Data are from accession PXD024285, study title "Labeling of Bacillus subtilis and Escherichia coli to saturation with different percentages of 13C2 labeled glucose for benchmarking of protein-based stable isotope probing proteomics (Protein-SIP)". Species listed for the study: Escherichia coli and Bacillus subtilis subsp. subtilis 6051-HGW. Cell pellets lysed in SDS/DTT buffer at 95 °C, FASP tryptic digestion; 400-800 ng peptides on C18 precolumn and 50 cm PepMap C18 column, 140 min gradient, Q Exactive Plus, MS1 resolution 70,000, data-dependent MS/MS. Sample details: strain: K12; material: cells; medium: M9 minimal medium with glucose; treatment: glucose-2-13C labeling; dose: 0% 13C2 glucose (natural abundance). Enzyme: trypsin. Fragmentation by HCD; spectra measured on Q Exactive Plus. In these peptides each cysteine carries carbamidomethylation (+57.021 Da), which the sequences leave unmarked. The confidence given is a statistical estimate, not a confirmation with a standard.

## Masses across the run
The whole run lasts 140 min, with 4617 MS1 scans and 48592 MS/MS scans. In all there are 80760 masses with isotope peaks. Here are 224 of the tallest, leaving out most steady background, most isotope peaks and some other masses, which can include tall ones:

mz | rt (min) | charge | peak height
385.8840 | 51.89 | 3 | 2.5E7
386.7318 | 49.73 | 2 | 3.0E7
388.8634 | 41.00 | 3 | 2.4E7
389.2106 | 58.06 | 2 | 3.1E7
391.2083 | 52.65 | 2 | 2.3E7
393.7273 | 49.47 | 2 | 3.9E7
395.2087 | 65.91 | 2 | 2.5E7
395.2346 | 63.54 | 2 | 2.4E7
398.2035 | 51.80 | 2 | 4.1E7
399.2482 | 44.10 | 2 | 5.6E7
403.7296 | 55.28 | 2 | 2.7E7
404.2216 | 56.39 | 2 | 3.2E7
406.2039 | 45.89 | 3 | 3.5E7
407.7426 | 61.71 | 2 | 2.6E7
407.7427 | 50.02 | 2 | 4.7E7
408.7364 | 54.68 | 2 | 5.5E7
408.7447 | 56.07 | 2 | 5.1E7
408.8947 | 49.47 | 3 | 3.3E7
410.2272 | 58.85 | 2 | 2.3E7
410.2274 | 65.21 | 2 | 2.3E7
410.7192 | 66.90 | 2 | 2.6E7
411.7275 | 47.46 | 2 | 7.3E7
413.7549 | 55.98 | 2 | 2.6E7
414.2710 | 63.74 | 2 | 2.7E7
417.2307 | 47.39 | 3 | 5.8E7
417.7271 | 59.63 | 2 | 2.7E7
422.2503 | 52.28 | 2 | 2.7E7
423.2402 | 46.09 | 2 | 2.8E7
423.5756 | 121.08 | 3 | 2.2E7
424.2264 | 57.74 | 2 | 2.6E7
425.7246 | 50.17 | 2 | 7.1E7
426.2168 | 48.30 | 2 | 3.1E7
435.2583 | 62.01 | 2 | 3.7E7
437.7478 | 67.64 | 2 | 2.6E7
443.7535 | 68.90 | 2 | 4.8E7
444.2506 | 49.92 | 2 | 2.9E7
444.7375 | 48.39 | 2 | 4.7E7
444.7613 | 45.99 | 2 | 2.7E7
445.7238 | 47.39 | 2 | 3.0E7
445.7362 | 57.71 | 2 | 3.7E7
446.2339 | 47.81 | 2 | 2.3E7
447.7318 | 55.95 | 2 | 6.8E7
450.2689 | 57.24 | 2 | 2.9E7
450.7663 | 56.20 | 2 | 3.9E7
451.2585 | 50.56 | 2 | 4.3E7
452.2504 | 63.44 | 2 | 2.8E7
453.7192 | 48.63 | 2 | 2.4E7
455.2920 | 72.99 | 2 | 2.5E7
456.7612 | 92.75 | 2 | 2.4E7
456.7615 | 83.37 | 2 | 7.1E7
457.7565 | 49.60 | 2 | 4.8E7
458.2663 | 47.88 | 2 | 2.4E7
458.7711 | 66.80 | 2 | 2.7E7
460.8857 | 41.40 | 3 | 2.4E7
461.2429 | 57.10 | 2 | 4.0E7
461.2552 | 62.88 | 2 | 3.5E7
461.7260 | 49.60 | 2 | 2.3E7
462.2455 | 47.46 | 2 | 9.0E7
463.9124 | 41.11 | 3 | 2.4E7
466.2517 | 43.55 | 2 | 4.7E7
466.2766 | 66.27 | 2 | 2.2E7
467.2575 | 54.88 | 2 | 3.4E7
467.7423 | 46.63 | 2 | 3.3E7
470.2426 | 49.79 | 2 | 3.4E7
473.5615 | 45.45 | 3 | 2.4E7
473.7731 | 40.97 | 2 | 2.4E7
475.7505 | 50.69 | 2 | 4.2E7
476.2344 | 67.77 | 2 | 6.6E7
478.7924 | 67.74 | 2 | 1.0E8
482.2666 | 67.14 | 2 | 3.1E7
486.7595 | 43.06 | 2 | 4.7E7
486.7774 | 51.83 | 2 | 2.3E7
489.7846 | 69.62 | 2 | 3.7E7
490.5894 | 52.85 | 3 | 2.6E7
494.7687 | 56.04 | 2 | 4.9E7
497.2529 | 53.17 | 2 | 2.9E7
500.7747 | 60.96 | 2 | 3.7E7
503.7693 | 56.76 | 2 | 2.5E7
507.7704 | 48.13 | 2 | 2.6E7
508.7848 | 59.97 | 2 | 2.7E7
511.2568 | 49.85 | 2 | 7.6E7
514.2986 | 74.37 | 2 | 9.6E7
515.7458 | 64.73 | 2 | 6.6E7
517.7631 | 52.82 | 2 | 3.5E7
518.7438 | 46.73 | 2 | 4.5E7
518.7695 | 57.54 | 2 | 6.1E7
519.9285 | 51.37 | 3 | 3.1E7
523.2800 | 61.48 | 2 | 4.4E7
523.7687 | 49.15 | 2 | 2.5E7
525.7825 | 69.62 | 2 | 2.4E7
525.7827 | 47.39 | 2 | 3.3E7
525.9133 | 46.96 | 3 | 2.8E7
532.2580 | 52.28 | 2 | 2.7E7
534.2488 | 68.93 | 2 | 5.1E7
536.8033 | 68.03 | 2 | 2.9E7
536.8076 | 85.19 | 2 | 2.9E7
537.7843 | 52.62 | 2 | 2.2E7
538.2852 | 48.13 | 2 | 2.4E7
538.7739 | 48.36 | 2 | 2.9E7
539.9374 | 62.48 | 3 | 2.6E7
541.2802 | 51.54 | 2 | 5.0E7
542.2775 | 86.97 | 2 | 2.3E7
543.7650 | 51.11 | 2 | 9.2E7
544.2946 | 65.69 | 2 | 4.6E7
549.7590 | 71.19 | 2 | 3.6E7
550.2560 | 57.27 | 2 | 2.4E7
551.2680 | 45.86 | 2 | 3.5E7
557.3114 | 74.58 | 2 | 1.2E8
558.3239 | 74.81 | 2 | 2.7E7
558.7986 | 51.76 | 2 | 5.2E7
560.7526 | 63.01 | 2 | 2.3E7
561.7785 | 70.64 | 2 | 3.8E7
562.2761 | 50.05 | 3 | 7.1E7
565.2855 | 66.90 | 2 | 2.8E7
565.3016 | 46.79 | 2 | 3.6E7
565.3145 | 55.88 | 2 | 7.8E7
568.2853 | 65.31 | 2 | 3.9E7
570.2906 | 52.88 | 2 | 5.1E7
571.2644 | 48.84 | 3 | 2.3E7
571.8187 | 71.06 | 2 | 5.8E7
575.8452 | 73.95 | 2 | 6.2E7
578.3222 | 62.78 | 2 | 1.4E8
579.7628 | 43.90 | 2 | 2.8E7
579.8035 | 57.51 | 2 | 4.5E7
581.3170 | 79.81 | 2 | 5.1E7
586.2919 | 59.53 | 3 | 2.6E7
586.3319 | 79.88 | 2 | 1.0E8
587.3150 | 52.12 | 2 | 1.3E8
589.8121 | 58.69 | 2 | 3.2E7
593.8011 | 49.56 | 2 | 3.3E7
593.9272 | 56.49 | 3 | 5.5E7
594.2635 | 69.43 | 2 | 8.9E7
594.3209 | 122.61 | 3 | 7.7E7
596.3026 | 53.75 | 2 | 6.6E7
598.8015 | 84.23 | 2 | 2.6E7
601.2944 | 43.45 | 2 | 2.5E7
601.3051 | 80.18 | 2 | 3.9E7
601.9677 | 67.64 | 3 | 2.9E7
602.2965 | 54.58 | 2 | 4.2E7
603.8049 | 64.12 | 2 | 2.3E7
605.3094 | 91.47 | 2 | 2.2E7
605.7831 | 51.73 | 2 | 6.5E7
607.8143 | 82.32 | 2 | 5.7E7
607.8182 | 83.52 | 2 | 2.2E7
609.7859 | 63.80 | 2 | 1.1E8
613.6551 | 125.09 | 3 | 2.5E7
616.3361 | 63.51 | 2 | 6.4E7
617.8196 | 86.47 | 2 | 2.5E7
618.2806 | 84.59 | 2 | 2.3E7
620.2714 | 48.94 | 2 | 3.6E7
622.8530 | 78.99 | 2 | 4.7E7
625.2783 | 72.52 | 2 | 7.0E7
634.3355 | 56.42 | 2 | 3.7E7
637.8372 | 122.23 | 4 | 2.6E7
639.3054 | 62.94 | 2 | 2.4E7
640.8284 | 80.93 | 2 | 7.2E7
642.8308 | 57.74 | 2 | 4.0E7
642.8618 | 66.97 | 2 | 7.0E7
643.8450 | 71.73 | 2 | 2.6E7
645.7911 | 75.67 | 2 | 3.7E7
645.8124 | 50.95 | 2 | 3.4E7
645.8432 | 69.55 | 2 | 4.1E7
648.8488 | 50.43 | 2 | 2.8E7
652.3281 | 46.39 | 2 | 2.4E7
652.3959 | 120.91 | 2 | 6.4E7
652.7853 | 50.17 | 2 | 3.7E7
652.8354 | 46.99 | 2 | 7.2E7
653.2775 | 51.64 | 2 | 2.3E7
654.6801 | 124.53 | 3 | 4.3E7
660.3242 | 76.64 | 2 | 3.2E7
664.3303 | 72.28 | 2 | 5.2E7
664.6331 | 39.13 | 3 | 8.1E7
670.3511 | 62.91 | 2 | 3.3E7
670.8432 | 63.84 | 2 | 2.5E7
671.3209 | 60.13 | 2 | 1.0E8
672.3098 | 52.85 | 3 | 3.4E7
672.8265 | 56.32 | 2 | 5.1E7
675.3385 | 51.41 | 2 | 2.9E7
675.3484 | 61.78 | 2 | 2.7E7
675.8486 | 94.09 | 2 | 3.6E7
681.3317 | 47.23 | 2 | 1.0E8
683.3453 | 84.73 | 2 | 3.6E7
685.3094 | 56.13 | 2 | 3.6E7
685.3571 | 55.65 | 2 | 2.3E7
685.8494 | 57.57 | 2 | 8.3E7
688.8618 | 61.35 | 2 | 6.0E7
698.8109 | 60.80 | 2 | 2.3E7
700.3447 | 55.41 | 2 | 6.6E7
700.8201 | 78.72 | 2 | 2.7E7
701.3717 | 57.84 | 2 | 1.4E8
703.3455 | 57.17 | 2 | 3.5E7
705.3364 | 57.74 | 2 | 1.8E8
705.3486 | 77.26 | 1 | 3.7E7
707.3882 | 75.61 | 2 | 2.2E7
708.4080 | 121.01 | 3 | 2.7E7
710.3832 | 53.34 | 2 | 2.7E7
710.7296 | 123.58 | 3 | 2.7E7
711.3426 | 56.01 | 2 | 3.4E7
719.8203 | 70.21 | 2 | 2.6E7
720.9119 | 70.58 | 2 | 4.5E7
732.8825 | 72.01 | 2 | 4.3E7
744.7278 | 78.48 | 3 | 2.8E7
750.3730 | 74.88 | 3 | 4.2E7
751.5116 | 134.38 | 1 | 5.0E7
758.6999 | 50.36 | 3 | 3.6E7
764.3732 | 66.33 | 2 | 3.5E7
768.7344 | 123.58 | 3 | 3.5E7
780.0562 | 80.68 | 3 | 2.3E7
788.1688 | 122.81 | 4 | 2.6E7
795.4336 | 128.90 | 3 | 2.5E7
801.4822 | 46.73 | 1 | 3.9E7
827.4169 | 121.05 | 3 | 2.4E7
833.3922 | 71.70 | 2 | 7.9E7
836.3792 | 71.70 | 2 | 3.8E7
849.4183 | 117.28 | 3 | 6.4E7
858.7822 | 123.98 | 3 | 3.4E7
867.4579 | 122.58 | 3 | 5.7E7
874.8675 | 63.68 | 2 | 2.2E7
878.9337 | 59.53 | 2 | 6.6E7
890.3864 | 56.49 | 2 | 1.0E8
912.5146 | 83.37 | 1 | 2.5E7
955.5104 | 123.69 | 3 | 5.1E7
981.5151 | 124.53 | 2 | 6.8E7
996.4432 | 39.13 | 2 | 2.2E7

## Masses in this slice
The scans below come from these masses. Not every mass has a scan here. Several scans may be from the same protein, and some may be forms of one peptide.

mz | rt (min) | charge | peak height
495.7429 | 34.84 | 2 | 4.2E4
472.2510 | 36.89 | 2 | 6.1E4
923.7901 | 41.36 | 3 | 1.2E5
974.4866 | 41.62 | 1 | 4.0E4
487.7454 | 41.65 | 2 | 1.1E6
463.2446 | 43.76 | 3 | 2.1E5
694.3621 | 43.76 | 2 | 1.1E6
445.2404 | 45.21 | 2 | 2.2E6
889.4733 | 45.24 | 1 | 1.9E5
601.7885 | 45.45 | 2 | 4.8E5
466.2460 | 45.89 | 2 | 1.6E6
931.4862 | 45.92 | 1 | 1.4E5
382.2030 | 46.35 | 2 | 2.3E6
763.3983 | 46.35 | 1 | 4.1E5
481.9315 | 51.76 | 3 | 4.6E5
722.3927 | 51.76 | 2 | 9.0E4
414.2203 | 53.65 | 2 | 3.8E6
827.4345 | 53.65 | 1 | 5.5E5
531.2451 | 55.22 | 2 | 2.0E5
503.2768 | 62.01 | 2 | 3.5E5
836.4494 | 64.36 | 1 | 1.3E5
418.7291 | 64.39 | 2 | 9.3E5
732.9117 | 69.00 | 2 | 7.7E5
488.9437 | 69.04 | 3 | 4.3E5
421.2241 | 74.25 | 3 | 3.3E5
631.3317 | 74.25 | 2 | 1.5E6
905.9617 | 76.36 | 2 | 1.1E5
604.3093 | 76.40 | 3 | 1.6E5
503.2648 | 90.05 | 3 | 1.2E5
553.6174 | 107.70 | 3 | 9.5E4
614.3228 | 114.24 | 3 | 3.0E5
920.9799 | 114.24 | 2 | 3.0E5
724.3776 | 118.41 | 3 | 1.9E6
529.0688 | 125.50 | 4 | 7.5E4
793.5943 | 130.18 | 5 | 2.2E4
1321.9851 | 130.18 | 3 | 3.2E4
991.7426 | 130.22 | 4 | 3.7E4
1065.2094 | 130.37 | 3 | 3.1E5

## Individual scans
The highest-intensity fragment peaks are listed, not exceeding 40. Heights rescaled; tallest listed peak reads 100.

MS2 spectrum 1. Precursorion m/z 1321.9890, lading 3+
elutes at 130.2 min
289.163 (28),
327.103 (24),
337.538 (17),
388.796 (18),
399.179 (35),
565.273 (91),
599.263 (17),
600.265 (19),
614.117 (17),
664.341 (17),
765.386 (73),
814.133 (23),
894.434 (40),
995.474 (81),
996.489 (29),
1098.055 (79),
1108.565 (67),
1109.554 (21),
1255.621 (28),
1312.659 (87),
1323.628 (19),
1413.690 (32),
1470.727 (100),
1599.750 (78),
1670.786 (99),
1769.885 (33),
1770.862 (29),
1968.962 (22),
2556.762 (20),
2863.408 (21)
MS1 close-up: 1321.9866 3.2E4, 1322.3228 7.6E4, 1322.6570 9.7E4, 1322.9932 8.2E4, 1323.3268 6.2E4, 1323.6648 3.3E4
Potential peptides:
1) TAPHPAFPTDMQAQFTLLNLVAEGTGFITETVFENR | probable, 90%
Ion assignments: 289.163: y2; 565.273: y4; 664.341: y5; 765.386: y6; 894.434: y7; 995.474: y8; 1098.055: b20++; 1108.565: y9; 1255.621: y10; 1312.659: y11; 1413.690: y12; 1470.727: y13; 1599.750: y14; 1670.786: y15; 1769.885: y16; 1770.862: y32-NH3++

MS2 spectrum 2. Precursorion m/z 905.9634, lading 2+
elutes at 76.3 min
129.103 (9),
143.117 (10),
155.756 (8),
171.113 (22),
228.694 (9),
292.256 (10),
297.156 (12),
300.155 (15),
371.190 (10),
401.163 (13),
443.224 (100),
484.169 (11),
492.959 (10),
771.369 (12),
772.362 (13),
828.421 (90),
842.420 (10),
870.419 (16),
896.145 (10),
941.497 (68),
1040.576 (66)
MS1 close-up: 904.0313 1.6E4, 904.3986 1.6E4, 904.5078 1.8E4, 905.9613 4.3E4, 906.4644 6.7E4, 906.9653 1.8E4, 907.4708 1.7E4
Potential peptides:
1) GLEAGDEVVIGEAKPGAAQ | probable, 90%
Ion assignments: 143.117: a2; 171.113: b2; 297.156: int. PGAA; 300.155: b3; 371.190: b4; 401.163: int. GDEV; 443.224: y5; 828.421: y9; 842.420: a9; 870.419: b9; 941.497: y10; 1040.576: y11

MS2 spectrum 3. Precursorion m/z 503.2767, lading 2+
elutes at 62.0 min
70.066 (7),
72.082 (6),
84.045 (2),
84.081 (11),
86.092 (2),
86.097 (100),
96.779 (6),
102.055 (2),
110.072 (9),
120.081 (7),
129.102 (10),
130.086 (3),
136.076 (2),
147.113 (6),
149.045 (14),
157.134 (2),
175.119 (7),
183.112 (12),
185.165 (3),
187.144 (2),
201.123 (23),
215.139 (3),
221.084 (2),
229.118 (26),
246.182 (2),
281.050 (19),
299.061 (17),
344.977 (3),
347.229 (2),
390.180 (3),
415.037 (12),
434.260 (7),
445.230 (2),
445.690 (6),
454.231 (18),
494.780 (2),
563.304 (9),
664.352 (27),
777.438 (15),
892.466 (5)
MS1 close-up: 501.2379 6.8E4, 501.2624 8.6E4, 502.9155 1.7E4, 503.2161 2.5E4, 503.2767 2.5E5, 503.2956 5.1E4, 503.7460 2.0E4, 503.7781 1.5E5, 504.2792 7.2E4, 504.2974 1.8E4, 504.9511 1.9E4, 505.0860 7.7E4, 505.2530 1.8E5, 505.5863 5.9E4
Potential peptides:
1) LDITESTVK | confident, 99%
Ion assignments: 72.082: immonium V; 84.045: immonium E-H2O; 84.081: immonium K-NH3; 86.097: immonium L/I; 102.055: immonium E; 129.102: y1-H2O; 130.086: y1-NH3; 147.113: y1; 187.144: int. IT-CO; 201.123: a2; 215.139: int. IT; 229.118: b2; 246.182: y2; 347.229: y3; 434.260: y4; 563.304: y5; 664.352: y6; 777.438: y7; 892.466: y8

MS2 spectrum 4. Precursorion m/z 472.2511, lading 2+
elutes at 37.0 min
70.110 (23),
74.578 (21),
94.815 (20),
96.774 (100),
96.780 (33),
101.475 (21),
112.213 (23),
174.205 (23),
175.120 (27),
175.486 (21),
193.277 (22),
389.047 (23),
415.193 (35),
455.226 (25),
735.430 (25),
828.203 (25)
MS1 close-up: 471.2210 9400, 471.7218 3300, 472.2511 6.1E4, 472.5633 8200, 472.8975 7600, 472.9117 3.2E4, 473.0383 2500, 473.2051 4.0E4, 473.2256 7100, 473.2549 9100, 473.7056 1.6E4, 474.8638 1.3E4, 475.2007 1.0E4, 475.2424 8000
Potential peptides: no reliable match

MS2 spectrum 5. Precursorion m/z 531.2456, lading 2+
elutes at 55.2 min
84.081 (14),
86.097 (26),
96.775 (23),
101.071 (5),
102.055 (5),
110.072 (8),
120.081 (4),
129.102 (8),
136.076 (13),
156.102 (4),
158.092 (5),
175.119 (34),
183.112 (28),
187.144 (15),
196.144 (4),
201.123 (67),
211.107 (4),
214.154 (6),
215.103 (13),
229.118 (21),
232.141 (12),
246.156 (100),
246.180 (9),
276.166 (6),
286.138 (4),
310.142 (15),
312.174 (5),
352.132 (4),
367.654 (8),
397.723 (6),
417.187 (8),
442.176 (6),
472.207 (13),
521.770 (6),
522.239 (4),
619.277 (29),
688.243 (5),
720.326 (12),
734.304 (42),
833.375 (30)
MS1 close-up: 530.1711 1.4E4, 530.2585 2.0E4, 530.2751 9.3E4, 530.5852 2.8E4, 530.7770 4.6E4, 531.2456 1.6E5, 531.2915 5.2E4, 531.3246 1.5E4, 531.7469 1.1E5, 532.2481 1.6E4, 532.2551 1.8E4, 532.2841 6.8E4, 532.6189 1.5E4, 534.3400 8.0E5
Potential peptides:
1) EVVDFCHR | confident, 99%
Ion assignments: 102.055: a1; 110.072: immonium H; 120.081: immonium F; 158.092: y1-NH3; 175.119: y1; 201.123: a2; 211.107: b2-H2O; 215.103: int. VD; 229.118: b2; 310.142: y4++; 312.174: y2; 367.654: y5++; 417.187: y6++; 472.207: y3; 522.239: parent-H2O++; 619.277: y4; 734.304: y5; 833.375: y6

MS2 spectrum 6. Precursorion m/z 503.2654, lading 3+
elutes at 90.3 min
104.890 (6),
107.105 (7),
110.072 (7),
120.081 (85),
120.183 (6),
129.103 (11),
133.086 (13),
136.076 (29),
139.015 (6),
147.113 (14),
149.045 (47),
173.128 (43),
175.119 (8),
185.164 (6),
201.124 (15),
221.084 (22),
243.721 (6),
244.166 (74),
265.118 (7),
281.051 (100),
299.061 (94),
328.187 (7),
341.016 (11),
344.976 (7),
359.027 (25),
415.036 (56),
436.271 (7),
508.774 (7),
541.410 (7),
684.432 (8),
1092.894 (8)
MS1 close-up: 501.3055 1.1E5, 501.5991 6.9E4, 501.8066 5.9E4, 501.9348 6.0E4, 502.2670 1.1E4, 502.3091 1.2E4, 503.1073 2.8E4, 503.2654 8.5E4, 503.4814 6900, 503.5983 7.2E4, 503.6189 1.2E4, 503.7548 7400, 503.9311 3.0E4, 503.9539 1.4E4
Potential peptides: none found

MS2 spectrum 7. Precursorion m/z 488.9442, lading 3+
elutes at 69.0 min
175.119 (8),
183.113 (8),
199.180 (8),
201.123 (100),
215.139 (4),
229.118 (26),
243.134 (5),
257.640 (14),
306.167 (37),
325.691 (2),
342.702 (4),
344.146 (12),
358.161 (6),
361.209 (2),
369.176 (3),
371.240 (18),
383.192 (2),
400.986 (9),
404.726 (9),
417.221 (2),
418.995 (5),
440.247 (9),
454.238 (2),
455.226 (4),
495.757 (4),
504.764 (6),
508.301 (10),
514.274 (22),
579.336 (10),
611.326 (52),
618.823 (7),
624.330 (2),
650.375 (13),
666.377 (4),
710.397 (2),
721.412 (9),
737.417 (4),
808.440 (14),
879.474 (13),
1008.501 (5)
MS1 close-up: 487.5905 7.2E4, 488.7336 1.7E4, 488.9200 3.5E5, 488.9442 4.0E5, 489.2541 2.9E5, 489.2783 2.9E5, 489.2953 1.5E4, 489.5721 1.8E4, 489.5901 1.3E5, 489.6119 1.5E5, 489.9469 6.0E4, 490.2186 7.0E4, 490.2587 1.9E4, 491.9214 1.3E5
Potential peptides:
1) LIEGTVAAVPPQGGR | probable, 90%
Ion assignments: 175.119: y1; 199.180: a2; 257.640: y5++; 306.167: y6++; 417.221: y4; 514.274: y5; 611.326: y6; 666.377: b7-H2O; 710.397: y7; 737.417: b8-H2O
Further peaks fit a co-eluting peptide: DLDLEASAAAHPVR, 3+, precursor 488.92. Ions: 229.118: b2; 344.146: b3; 371.240: y3; 508.301: y4; 579.336: y5; 650.375: y6; 721.412: y7; 808.440: y8; 879.474: y9

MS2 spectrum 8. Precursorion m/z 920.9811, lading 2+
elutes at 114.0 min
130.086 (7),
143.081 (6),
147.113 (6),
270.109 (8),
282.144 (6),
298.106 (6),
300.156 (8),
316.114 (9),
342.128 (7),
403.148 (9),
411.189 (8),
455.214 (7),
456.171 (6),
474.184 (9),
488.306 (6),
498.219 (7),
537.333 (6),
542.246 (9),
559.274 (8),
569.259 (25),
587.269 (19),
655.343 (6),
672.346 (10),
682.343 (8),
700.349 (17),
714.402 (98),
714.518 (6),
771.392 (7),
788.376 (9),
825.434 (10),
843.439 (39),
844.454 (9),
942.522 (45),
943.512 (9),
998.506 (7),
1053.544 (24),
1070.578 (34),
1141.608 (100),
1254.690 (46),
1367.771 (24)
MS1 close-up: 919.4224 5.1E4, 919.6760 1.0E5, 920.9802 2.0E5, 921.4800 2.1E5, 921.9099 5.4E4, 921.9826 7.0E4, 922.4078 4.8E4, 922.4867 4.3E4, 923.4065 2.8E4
Potential peptides:
1) ASEGELLAQVEPEDLIK | confident, 99%
Ion assignments: 130.086: y1-NH3; 147.113: y1; 270.109: b3-H2O; 282.144: int. GEL-H2O; 298.106: int. EGE-H2O; 300.156: int. GEL; 316.114: int. EGE; 342.128: int. PED; 403.148: int. SEGE; 455.214: int. VEPE; 456.171: b5-H2O; 474.184: b5; 488.306: y4; 559.274: a6; 569.259: b6-H2O; 587.269: b6; 682.343: b7-H2O; 700.349: b7; 714.402: y6; 771.392: b8; 825.434: y7-H2O; 843.439: y7; 942.522: y8; 998.506: b10; 1053.544: y9-NH3; 1070.578: y9; 1141.608: y10; 1254.690: y11; 1367.771: y12

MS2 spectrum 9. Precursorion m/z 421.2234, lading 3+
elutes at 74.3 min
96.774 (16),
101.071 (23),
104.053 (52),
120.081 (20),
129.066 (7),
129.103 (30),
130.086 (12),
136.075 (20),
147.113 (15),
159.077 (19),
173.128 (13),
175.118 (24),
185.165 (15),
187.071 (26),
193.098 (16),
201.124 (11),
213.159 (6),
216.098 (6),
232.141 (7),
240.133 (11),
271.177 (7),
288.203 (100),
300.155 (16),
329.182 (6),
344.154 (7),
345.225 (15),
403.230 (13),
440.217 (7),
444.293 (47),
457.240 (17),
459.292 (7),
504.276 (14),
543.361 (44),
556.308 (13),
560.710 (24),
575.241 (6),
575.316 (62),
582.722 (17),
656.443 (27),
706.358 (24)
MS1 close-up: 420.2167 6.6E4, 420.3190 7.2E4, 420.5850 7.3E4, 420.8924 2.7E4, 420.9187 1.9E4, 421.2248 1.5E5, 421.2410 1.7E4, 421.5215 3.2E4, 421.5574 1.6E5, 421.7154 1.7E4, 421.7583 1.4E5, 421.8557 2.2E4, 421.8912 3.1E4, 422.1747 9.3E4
Potential peptides:
1) LSGAQVMATDLR | confident, 99%
Ion assignments: 101.071: immonium Q; 104.053: immonium M; 129.066: int. GA; 173.128: a2; 175.118: y1; 201.124: b2; 216.098: int. SGA; 240.133: b3-H2O; 271.177: y2-NH3; 288.203: y2; 329.182: b4; 344.154: int. SGAQ; 403.230: y3; 440.217: b5-NH3; 457.240: b5; 504.276: y4; 556.308: b6; 575.316: y5; 706.358: y6
Further peaks fit a co-eluting peptide: GELVVLGR, 2+, precursor 421.76. Ions: 187.071: b2; 232.141: y2; 300.155: b3; 345.225: y3; 444.293: y4; 543.361: y5; 656.443: y6

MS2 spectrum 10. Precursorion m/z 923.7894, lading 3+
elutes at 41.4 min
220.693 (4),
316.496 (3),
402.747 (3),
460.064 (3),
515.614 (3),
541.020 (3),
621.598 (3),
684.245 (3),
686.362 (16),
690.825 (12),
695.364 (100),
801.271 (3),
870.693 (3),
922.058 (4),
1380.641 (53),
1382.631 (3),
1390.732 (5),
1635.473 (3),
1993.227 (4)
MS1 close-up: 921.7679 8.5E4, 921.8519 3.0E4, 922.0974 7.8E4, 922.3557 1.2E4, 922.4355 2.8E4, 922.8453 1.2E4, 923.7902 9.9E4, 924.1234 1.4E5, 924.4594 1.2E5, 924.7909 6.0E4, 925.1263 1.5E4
Potential peptides:
1) RWQRFFNSEEPGNIEPVYMLEK | possible, 40%
Ion assignments: 686.362: y12-H2O++; 690.825: b10++; 695.364: y12++; 1380.641: b10

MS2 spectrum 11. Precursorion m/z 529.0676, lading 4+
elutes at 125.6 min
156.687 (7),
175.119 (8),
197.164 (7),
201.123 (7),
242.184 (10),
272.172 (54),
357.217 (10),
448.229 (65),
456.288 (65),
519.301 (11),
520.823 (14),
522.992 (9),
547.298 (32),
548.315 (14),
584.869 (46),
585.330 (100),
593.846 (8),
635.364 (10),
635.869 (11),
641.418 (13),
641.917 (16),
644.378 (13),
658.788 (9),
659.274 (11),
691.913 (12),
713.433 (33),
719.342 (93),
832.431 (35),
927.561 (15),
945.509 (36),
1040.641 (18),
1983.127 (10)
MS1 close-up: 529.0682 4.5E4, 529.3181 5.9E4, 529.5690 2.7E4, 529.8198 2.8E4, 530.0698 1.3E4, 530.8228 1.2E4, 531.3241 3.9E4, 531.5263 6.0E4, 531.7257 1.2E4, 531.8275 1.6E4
Potential peptides: unidentified

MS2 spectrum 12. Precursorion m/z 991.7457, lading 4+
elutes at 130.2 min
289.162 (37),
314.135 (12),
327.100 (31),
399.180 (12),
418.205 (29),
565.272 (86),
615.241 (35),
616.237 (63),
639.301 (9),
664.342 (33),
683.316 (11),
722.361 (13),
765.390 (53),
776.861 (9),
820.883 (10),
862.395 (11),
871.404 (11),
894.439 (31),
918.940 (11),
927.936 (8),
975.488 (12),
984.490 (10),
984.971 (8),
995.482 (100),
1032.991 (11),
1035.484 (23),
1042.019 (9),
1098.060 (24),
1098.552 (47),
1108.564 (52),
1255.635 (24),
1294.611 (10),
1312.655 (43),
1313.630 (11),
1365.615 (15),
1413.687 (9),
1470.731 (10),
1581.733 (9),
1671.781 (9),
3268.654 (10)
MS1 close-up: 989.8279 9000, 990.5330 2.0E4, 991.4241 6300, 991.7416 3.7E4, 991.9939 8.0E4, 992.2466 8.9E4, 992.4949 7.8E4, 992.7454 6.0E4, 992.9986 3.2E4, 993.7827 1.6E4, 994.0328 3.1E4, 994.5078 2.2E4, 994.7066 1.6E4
The same neutral mass as scan 1, in a different charge state and at about the same time. Recurring here: scan 1's y6, y7, y8, y9, y10, y11, y12 and y13.
Potential peptides:
1) TAPHPAFPTDMQAQFTLLNLVAEGTGFITETVFENR | confident, 99%
Ion assignments: 289.162: y2; 314.135: int. PTD; 418.205: y3; 565.272: y4; 664.342: y5; 683.316: b13++; 722.361: b7; 765.390: y6; 820.883: b15++; 862.395: b16-H2O++; 871.404: b16++; 894.439: y7; 918.940: b17-H2O++; 927.936: b17++; 975.488: b18-H2O++; 984.490: b18++; 995.482: y8; 1032.991: b19-NH3++; 1035.484: b10; 1098.060: b20++; 1098.552: b20++ 13C; 1108.564: y9; 1255.635: y10; 1312.655: y11; 1365.615: b13; 1413.687: y12; 1470.731: y13

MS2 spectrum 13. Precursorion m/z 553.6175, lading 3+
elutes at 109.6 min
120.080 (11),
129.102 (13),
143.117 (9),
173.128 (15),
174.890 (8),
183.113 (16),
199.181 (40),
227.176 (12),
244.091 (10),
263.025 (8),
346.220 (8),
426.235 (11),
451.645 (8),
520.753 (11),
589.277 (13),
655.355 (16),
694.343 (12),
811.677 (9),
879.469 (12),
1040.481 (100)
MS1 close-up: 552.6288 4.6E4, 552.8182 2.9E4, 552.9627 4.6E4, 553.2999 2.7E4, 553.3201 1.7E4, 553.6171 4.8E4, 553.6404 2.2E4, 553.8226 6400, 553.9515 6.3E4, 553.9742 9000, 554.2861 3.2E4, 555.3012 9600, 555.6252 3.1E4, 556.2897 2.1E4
Potential peptides:
1) ISAPLHPPYFCQTK | possible, 60%
Ion assignments: 120.080: immonium F; 129.102: y1-H2O; 173.128: a2; 183.113: b2-H2O; 520.753: y8++; 589.277: y9++; 694.343: y11++; 1040.481: y8

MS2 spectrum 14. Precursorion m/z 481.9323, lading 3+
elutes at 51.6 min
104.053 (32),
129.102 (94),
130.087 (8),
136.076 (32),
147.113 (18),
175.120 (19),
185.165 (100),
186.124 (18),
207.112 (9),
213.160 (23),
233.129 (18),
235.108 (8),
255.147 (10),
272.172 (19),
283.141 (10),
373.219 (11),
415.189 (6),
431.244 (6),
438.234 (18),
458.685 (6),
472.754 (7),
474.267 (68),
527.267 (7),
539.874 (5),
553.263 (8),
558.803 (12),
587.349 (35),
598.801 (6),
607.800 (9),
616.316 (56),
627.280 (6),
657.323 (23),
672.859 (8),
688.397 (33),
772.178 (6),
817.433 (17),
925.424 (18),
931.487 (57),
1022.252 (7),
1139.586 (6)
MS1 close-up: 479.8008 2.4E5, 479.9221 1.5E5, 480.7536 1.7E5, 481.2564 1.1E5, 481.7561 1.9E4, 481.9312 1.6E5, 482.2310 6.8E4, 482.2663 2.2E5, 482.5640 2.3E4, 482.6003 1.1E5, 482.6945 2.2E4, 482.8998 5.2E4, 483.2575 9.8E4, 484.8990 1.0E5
Potential peptides:
1) VIDGKNETITTPR | confident, 99%
Ion assignments: 175.120: y1; 185.165: a2; 186.124: int. GK; 213.160: b2; 255.147: y2-NH3; 272.172: y2; 373.219: y3; 474.267: y4; 558.803: y10++; 587.349: y5; 607.800: y11-NH3++; 616.316: y11++; 672.859: y12++; 688.397: y6; 817.433: y7; 931.487: y8

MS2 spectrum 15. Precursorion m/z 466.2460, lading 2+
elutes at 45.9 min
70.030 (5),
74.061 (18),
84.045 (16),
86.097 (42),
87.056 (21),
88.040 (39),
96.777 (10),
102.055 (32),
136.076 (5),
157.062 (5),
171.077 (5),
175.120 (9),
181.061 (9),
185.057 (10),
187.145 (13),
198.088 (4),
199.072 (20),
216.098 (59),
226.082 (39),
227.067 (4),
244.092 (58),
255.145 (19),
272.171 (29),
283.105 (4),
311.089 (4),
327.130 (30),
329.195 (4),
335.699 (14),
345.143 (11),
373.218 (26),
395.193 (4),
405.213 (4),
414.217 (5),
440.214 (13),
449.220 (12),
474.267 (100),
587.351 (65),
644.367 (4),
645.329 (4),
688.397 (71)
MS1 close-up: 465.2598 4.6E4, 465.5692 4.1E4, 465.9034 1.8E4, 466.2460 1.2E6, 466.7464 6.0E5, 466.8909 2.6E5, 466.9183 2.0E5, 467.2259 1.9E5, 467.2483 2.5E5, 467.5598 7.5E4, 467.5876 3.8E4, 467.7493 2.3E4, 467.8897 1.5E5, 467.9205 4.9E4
Relative to scan 14, this peptide measures about 512.30 Da lighter. The peaks in common include scan 14's y1, y2, y3, y4, y5 and y6.
Potential peptides:
1) NETITTPR | confident, 99%
Ion assignments: 74.061: immonium T; 84.045: immonium E-H2O; 86.097: immonium L/I; 87.056: a1; 102.055: immonium E; 175.120: y1; 216.098: a2; 226.082: b2-H2O; 227.067: b2-NH3; 244.092: b2; 255.145: y2-NH3; 272.171: y2; 327.130: b3-H2O; 335.699: y6-H2O++; 345.143: b3; 373.218: y3; 440.214: b4-H2O; 474.267: y4; 587.351: y5; 688.397: y6

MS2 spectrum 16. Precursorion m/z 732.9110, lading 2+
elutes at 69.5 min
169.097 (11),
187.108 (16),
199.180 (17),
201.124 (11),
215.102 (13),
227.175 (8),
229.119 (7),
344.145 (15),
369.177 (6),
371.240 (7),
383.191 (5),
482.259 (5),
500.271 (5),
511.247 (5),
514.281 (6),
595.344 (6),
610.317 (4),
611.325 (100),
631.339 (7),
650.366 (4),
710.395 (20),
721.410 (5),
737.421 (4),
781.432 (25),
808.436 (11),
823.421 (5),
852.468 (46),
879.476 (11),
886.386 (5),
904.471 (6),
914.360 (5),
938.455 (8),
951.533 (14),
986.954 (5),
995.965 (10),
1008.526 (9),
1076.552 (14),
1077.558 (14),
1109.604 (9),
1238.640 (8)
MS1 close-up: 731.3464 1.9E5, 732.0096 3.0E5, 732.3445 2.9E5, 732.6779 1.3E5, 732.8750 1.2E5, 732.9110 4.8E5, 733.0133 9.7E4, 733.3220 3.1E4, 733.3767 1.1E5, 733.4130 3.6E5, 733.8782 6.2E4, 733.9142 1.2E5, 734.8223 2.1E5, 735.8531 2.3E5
Potential peptides:
1) LIEGTVAAVPPQGGR | confident, 99%
Ion assignments: 199.180: a2; 201.124: int. TV; 227.175: b2; 514.281: b5; 595.344: b6-H2O; 611.325: y6; 710.395: y7; 737.421: b8-H2O; 781.432: y8; 852.468: y9; 1109.604: y12; 1238.640: y13

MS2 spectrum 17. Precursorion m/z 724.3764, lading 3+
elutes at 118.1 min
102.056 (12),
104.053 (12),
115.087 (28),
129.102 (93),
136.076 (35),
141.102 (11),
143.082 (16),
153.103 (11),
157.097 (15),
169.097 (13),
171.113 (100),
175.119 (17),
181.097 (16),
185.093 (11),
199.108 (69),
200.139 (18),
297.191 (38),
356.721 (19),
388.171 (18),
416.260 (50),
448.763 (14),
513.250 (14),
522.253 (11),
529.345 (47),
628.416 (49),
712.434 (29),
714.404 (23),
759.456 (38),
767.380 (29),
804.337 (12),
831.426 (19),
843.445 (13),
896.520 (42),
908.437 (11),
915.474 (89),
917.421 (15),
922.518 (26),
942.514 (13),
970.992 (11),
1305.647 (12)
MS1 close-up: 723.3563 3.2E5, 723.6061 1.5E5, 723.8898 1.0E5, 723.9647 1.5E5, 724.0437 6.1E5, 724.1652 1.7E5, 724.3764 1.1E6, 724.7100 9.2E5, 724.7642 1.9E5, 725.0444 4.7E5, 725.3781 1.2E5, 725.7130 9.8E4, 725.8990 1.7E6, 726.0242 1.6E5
Compared with scan 8, the neutral mass is about 330.16 Da heavier. The peaks in common include that scan's y6, y7 and y8. Shifted by that mass: scan 8's b5 to 804.337 (b8 here), b6 to 917.421 (b9 here).
Potential peptides:
1) SDKASEGELLAQVEPEDLIK | probable, 90%
Ion assignments: 102.056: immonium E; 129.102: y1-H2O; 714.404: y6; 804.337: b8; 843.445: y7; 917.421: b9; 942.514: y8
Further peaks fit a co-eluting peptide: AAPTPAKPMGPNDYMVIGLAR, 3+, precursor 724.04. Ions: 143.082: b2; 175.119: y1; 416.260: y4; 529.345: y5; 628.416: y6; 759.456: y7; 922.518: y8

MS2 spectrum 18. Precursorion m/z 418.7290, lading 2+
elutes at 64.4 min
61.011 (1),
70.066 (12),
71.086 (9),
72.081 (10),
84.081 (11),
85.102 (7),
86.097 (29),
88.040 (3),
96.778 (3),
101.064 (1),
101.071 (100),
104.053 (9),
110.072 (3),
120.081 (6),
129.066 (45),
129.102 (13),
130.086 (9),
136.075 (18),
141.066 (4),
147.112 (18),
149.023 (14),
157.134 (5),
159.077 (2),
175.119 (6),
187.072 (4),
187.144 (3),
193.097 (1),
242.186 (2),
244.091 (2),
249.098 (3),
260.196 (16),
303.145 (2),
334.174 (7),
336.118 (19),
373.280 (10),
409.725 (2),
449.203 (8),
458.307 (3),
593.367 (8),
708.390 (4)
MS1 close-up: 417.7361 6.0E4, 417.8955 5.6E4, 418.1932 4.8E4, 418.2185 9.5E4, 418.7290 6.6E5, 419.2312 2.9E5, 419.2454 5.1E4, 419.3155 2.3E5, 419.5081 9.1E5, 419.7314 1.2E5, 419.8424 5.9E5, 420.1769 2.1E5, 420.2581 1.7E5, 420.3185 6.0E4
Potential peptides:
1) GADGYLLK | confident, 99%
Ion assignments: 84.081: immonium K-NH3; 86.097: immonium L/I; 88.040: immonium D; 101.071: a2; 129.066: b2; 129.102: y1-H2O; 130.086: y1-NH3; 136.075: immonium Y; 147.112: y1; 159.077: int. AD-CO; 187.072: int. AD; 242.186: y2-H2O; 244.091: b3; 260.196: y2; 334.174: int. GYL; 336.118: int. DGY; 373.280: y3; 409.725: parent-H2O++; 449.203: int. DGYL; 593.367: y5; 708.390: y6

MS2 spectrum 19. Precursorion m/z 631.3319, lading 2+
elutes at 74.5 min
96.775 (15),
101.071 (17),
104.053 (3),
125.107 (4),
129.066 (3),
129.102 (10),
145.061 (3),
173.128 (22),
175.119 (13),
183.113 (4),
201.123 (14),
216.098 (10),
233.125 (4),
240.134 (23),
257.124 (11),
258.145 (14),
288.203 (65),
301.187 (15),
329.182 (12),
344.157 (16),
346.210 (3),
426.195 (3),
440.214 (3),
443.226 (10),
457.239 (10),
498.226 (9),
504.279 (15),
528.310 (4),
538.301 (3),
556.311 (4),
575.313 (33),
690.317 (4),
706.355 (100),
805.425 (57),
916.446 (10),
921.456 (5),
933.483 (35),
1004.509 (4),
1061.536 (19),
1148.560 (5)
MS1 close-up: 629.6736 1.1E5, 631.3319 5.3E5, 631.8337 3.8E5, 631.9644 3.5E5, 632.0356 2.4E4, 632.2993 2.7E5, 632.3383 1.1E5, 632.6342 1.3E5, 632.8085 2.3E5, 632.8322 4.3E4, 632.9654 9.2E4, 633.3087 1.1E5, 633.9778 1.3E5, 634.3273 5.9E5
Same neutral mass as scan 9, at another charge and at about the same time. The peaks in common include that scan's b4, b5, b6, y1, y2, y4, y5 and y6.
Potential peptides:
1) LSGAQVMATDLR | confident, 99%
Ion assignments: 101.071: immonium Q; 104.053: immonium M; 129.066: int. GA; 145.061: int. SG; 173.128: a2; 175.119: y1; 183.113: b2-H2O; 201.123: b2; 216.098: int. SGA; 240.134: b3-H2O; 257.124: int. GAQ; 258.145: b3; 288.203: y2; 301.187: a4; 329.182: b4; 344.157: int. SGAQ; 440.214: b5-NH3; 457.239: b5; 504.279: y4; 528.310: a6; 538.301: b6-H2O; 556.311: b6; 575.313: y5; 706.355: y6; 805.425: y7; 916.446: y8-NH3; 933.483: y8; 1004.509: y9; 1061.536: y10; 1148.560: y11

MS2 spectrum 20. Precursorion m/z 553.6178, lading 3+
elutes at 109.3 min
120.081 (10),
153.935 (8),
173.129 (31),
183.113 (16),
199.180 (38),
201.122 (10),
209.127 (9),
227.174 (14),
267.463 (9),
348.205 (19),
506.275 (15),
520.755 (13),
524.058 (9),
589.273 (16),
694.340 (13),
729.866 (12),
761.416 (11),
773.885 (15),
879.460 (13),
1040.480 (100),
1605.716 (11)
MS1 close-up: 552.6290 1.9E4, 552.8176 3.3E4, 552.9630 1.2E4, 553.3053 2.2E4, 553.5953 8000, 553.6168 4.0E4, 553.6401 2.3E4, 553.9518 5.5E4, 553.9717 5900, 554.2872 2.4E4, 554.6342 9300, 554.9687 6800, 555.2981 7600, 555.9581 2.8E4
Potential peptides:
1) ISAPLHPPYFCQTK | probable, 90%
Ion assignments: 120.081: immonium F; 173.129: a2; 183.113: b2-H2O; 201.122: b2; 589.273: y9++; 694.340: y11++; 1040.480: y8

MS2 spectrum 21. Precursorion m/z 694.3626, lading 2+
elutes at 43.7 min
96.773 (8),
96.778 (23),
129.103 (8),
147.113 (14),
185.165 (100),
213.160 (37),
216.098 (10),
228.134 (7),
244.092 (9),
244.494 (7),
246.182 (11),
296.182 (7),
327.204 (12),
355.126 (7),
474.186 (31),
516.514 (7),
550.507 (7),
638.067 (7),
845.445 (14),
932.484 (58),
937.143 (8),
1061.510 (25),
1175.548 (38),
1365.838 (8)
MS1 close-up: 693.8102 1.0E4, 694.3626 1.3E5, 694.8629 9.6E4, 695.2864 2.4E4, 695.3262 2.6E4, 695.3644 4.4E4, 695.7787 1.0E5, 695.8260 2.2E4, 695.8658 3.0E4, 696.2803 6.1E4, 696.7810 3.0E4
Potential peptides:
1) VINESTNQNAAVK | confident, 99%
Ion assignments: 129.103: y1-H2O; 147.113: y1; 185.165: a2; 213.160: b2; 216.098: int. TN; 228.134: int. IN; 244.092: int. NE; 246.182: y2; 327.204: b3; 845.445: y8; 932.484: y9; 1061.510: y10; 1175.548: y11

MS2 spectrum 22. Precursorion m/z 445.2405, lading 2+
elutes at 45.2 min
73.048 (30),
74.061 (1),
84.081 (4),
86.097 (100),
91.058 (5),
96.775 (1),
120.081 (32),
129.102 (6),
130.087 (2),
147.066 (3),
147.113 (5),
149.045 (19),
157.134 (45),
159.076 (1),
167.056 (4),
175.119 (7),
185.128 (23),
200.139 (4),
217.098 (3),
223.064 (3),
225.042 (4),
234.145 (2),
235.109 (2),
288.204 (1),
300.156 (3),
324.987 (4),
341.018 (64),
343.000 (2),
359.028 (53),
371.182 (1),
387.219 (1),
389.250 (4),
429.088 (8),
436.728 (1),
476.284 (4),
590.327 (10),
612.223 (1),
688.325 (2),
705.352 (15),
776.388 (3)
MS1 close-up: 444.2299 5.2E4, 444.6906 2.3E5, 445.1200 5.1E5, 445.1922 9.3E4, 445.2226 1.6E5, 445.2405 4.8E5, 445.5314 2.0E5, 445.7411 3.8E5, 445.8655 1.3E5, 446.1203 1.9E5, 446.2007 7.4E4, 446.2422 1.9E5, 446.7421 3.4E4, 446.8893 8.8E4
Potential peptides:
1) LADNSTLR | confident, 99%
Ion assignments: 74.061: immonium T; 86.097: immonium L/I; 157.134: a2; 175.119: y1; 185.128: b2; 288.204: y2; 300.156: b3; 389.250: y3; 436.728: parent-NH3++; 476.284: y4; 590.327: y5; 688.325: y6-NH3; 705.352: y6; 776.388: y7

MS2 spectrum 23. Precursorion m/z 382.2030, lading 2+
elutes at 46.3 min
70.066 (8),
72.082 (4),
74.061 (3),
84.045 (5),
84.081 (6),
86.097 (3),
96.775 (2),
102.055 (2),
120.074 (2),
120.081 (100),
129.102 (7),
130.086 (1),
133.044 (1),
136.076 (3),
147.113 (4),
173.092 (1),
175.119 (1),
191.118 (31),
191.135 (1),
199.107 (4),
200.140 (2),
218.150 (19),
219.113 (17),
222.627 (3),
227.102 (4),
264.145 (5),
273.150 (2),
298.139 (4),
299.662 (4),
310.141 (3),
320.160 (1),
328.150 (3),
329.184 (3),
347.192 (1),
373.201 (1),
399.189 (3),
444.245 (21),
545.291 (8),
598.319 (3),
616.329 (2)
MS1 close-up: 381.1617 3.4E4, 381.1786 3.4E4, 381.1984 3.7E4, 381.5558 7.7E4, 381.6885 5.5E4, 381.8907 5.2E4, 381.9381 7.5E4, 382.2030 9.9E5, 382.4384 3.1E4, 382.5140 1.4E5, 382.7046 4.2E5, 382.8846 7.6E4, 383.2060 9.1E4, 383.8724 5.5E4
Potential peptides:
1) FATPEAK | confident, 99%
Ion assignments: 70.066: immonium P; 74.061: immonium T; 84.045: immonium E-H2O; 84.081: immonium K-NH3; 102.055: immonium E; 120.081: immonium F; 129.102: y1-H2O; 130.086: y1-NH3; 147.113: y1; 173.092: int. AT; 191.118: a2; 199.107: int. TP; 200.140: y2-H2O; 218.150: y2; 219.113: b2; 222.627: y4++; 227.102: int. PE; 264.145: y5-H2O++; 273.150: y5++; 298.139: int. PEA; 299.662: y6-H2O++; 310.141: int. TPE-H2O; 320.160: b3; 328.150: int. TPE; 329.184: y3-H2O; 347.192: y3; 373.201: parent-H2O++; 399.189: int. ATPE; 444.245: y4; 545.291: y5; 598.319: y6-H2O; 616.329: y6

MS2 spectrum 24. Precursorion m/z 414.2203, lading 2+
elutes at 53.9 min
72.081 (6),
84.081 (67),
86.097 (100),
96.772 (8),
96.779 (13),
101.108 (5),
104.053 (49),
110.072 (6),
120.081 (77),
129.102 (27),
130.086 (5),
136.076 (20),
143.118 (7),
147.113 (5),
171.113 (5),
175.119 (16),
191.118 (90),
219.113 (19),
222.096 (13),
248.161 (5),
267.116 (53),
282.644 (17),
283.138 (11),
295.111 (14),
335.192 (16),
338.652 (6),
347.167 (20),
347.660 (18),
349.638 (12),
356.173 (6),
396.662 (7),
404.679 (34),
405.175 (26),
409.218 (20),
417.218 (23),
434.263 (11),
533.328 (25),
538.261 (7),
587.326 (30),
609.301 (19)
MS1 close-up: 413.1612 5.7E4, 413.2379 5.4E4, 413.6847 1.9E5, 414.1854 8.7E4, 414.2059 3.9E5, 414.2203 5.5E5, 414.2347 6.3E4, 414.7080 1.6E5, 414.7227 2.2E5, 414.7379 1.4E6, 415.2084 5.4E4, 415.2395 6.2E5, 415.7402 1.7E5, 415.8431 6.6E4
Potential peptides:
1) MYVVSTK | confident, 99%
Ion assignments: 72.081: immonium V; 84.081: immonium K-NH3; 101.108: immonium K; 104.053: immonium M; 129.102: y1-H2O; 130.086: y1-NH3; 136.076: immonium Y; 147.113: y1; 248.161: y2; 267.116: a2; 295.111: b2; 335.192: y3; 434.263: y4; 533.328: y5

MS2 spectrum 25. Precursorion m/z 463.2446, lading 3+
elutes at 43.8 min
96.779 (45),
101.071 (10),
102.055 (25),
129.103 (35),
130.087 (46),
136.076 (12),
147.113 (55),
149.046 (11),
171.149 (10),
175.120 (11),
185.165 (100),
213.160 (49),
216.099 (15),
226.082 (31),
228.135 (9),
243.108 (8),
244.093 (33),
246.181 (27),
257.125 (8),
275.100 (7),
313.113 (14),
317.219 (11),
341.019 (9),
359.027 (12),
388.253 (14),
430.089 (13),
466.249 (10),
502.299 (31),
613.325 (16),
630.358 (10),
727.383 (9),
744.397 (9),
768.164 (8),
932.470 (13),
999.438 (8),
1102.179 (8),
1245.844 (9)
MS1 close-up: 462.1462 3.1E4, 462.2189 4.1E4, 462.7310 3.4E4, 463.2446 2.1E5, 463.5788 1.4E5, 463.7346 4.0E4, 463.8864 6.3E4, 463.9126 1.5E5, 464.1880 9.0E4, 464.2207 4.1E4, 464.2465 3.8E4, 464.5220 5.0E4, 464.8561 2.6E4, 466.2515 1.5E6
Same neutral mass as scan 21, at another charge and at about the same time. Recurring here: scan 21's b2, y1, y2 and y9.
Potential peptides:
1) VINESTNQNAAVK | confident, 99%
Ion assignments: 101.071: immonium Q; 102.055: immonium E; 129.103: y1-H2O; 130.087: y1-NH3; 147.113: y1; 185.165: a2; 213.160: b2; 216.099: int. TN; 226.082: int. NE-H2O; 228.135: int. IN; 243.108: int. NQ; 244.093: int. NE; 246.181: y2; 257.125: int. NAA; 317.219: y3; 388.253: y4; 502.299: y5; 613.325: y6-NH3; 630.358: y6; 727.383: y7-NH3; 744.397: y7; 932.470: y9

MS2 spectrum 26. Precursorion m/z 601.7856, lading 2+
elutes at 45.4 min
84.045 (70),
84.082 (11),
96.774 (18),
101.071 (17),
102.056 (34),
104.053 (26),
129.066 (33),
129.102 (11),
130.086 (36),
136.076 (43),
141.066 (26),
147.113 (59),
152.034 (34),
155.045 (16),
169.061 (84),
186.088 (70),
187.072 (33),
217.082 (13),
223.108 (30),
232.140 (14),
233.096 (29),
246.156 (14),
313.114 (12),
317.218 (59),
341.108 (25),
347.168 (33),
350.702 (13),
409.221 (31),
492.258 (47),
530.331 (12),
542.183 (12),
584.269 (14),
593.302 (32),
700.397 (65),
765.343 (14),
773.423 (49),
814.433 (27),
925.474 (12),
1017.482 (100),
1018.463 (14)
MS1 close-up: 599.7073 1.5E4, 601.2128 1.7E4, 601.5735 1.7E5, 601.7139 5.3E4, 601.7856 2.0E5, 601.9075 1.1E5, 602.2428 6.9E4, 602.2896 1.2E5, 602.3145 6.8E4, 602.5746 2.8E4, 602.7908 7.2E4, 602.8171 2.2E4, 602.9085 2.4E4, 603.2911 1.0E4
Potential peptides: none found

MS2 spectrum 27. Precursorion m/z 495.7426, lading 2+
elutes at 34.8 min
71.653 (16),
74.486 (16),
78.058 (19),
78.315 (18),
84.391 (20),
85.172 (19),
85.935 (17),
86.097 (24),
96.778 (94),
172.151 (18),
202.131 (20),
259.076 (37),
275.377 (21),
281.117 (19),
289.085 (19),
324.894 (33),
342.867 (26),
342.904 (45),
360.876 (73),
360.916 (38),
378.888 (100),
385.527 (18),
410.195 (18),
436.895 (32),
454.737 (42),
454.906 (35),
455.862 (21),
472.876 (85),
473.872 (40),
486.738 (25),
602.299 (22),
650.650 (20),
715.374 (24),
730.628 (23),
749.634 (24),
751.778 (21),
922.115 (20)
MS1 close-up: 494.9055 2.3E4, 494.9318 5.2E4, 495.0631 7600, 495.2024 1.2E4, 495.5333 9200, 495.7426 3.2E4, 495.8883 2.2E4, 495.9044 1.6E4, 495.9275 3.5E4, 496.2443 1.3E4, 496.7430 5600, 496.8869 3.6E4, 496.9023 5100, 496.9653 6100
Potential peptides:
1) QM(ox)LNNAQR | probable, 90%
Ion assignments: 86.097: immonium L/I; 259.076: b2-NH3; 486.738: parent-H2O++; 602.299: y5; 715.374: y6

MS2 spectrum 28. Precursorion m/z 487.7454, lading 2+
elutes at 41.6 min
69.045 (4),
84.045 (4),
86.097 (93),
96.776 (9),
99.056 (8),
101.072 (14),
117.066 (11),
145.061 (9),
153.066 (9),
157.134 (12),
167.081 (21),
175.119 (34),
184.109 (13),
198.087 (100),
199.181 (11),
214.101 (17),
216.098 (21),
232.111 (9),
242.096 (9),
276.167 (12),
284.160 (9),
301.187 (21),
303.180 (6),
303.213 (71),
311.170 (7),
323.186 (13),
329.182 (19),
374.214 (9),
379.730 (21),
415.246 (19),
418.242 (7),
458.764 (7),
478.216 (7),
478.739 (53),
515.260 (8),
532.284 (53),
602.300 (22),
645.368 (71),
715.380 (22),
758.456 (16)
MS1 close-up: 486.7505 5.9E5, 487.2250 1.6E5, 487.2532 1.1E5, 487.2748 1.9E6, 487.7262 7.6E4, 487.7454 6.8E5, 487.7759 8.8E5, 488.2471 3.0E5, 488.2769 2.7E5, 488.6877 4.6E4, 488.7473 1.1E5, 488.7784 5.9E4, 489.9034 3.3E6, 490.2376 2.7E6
Potential peptides:
1) QMLNNAQR | confident, 99%
Ion assignments: 84.045: immonium Q-NH3; 86.097: immonium L/I; 101.072: a1; 175.119: y1; 232.111: a2; 242.096: b2-H2O; 303.180: y2; 374.214: y3; 478.739: parent-H2O++; 602.300: y5; 715.380: y6
Further peaks fit a co-eluting peptide: GSALINDKR, 2+, precursor 487.27. Ions: 145.061: b2; 216.098: b3; 303.213: y2; 329.182: b4; 418.242: y3; 532.284: y4; 645.368: y5; 758.456: y6

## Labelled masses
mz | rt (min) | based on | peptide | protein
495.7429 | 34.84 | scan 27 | QM(ox)LNNAQR | gatY
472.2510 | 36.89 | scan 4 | not assigned | -
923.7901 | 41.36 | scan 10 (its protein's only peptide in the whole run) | RWQRFFNSEEPGNIEPVYMLEK (only a guess) | yjfK, if the peptide is right (rests on one peptide)
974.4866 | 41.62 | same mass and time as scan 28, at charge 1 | QMLNNAQR | gatY
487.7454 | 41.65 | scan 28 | QMLNNAQR | gatY
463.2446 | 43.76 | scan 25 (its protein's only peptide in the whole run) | VINESTNQNAAVK | secF (rests on one peptide)
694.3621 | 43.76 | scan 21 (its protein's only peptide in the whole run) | VINESTNQNAAVK | secF (rests on one peptide)
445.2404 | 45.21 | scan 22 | LADNSTLR | ycgR
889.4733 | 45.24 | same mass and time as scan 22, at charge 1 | LADNSTLR | ycgR
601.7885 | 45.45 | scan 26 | not assigned | -
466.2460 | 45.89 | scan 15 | NETITTPR | ycgR
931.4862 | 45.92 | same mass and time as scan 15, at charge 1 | NETITTPR | ycgR
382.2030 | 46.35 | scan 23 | FATPEAK | nfsB
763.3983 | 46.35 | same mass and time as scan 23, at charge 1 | FATPEAK | nfsB
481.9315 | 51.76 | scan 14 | VIDGKNETITTPR | ycgR
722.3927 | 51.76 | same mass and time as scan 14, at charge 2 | VIDGKNETITTPR | ycgR
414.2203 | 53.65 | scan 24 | MYVVSTK | gatY
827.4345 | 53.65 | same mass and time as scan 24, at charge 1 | MYVVSTK | gatY
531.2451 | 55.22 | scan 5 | EVVDFCHR | gatY
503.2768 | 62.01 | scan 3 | LDITESTVK | narL
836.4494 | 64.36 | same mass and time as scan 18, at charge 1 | GADGYLLK | narL (or a close relative)
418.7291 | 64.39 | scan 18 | GADGYLLK | narL (or a close relative)
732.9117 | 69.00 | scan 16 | LIEGTVAAVPPQGGR | clpX
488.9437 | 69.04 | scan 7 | LIEGTVAAVPPQGGR | clpX
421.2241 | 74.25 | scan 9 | LSGAQVMATDLR | murA
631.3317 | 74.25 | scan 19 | LSGAQVMATDLR | murA
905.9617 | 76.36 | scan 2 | GLEAGDEVVIGEAKPGAAQ | macA
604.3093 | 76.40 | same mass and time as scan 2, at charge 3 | GLEAGDEVVIGEAKPGAAQ | macA
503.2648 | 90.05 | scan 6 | not assigned | -
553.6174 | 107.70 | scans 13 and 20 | ISAPLHPPYFCQTK | ycgR
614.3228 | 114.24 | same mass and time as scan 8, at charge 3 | ASEGELLAQVEPEDLIK | clpX
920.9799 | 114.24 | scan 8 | ASEGELLAQVEPEDLIK | clpX
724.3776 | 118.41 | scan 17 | SDKASEGELLAQVEPEDLIK | clpX
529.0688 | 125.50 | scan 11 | not assigned | -
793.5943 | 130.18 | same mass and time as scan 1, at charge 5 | TAPHPAFPTDMQAQFTLLNLVAEGTGFITETVFENR | murA
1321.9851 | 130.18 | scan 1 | TAPHPAFPTDMQAQFTLLNLVAEGTGFITETVFENR | murA
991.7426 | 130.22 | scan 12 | TAPHPAFPTDMQAQFTLLNLVAEGTGFITETVFENR | murA
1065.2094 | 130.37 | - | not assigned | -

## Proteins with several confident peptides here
- Scans 1, 9, 12 and 19: 2 peptides of UDP-N-acetylglucosamine 1-carboxyvinyltransferase (murA, Q8X9J9). These scans cover residues 296-331 and 360-371 of its 419 residues.
- Scans 3 and 18: 2 peptides of Nitrate/nitrite response regulator protein NarL (narL, P0AF30). These scans cover residues 102-109 and 180-188 of its 216 residues. 1 of the peptides could also come from a close relative.
- Scans 5, 24, 27 and 28: 3 peptides of D-tagatose-1,6-bisphosphate aldolase subunit GatY (gatY, Q8X4R2). These scans cover residues 1-15 and 119-126 of its 284 residues.
- Scans 7, 8, 16 and 17: 3 peptides of ATP-dependent Clp protease ATP-binding subunit ClpX (clpX, P0A6H3). These scans cover residues 214-228 and 278-297 of its 424 residues.
- Scans 14, 15, 20 and 22: 4 peptides of Flagellar brake protein YcgR (ycgR, P76010). These scans cover residues 119-140 and 196-208 of its 244 residues. Scan 13 may belong here too.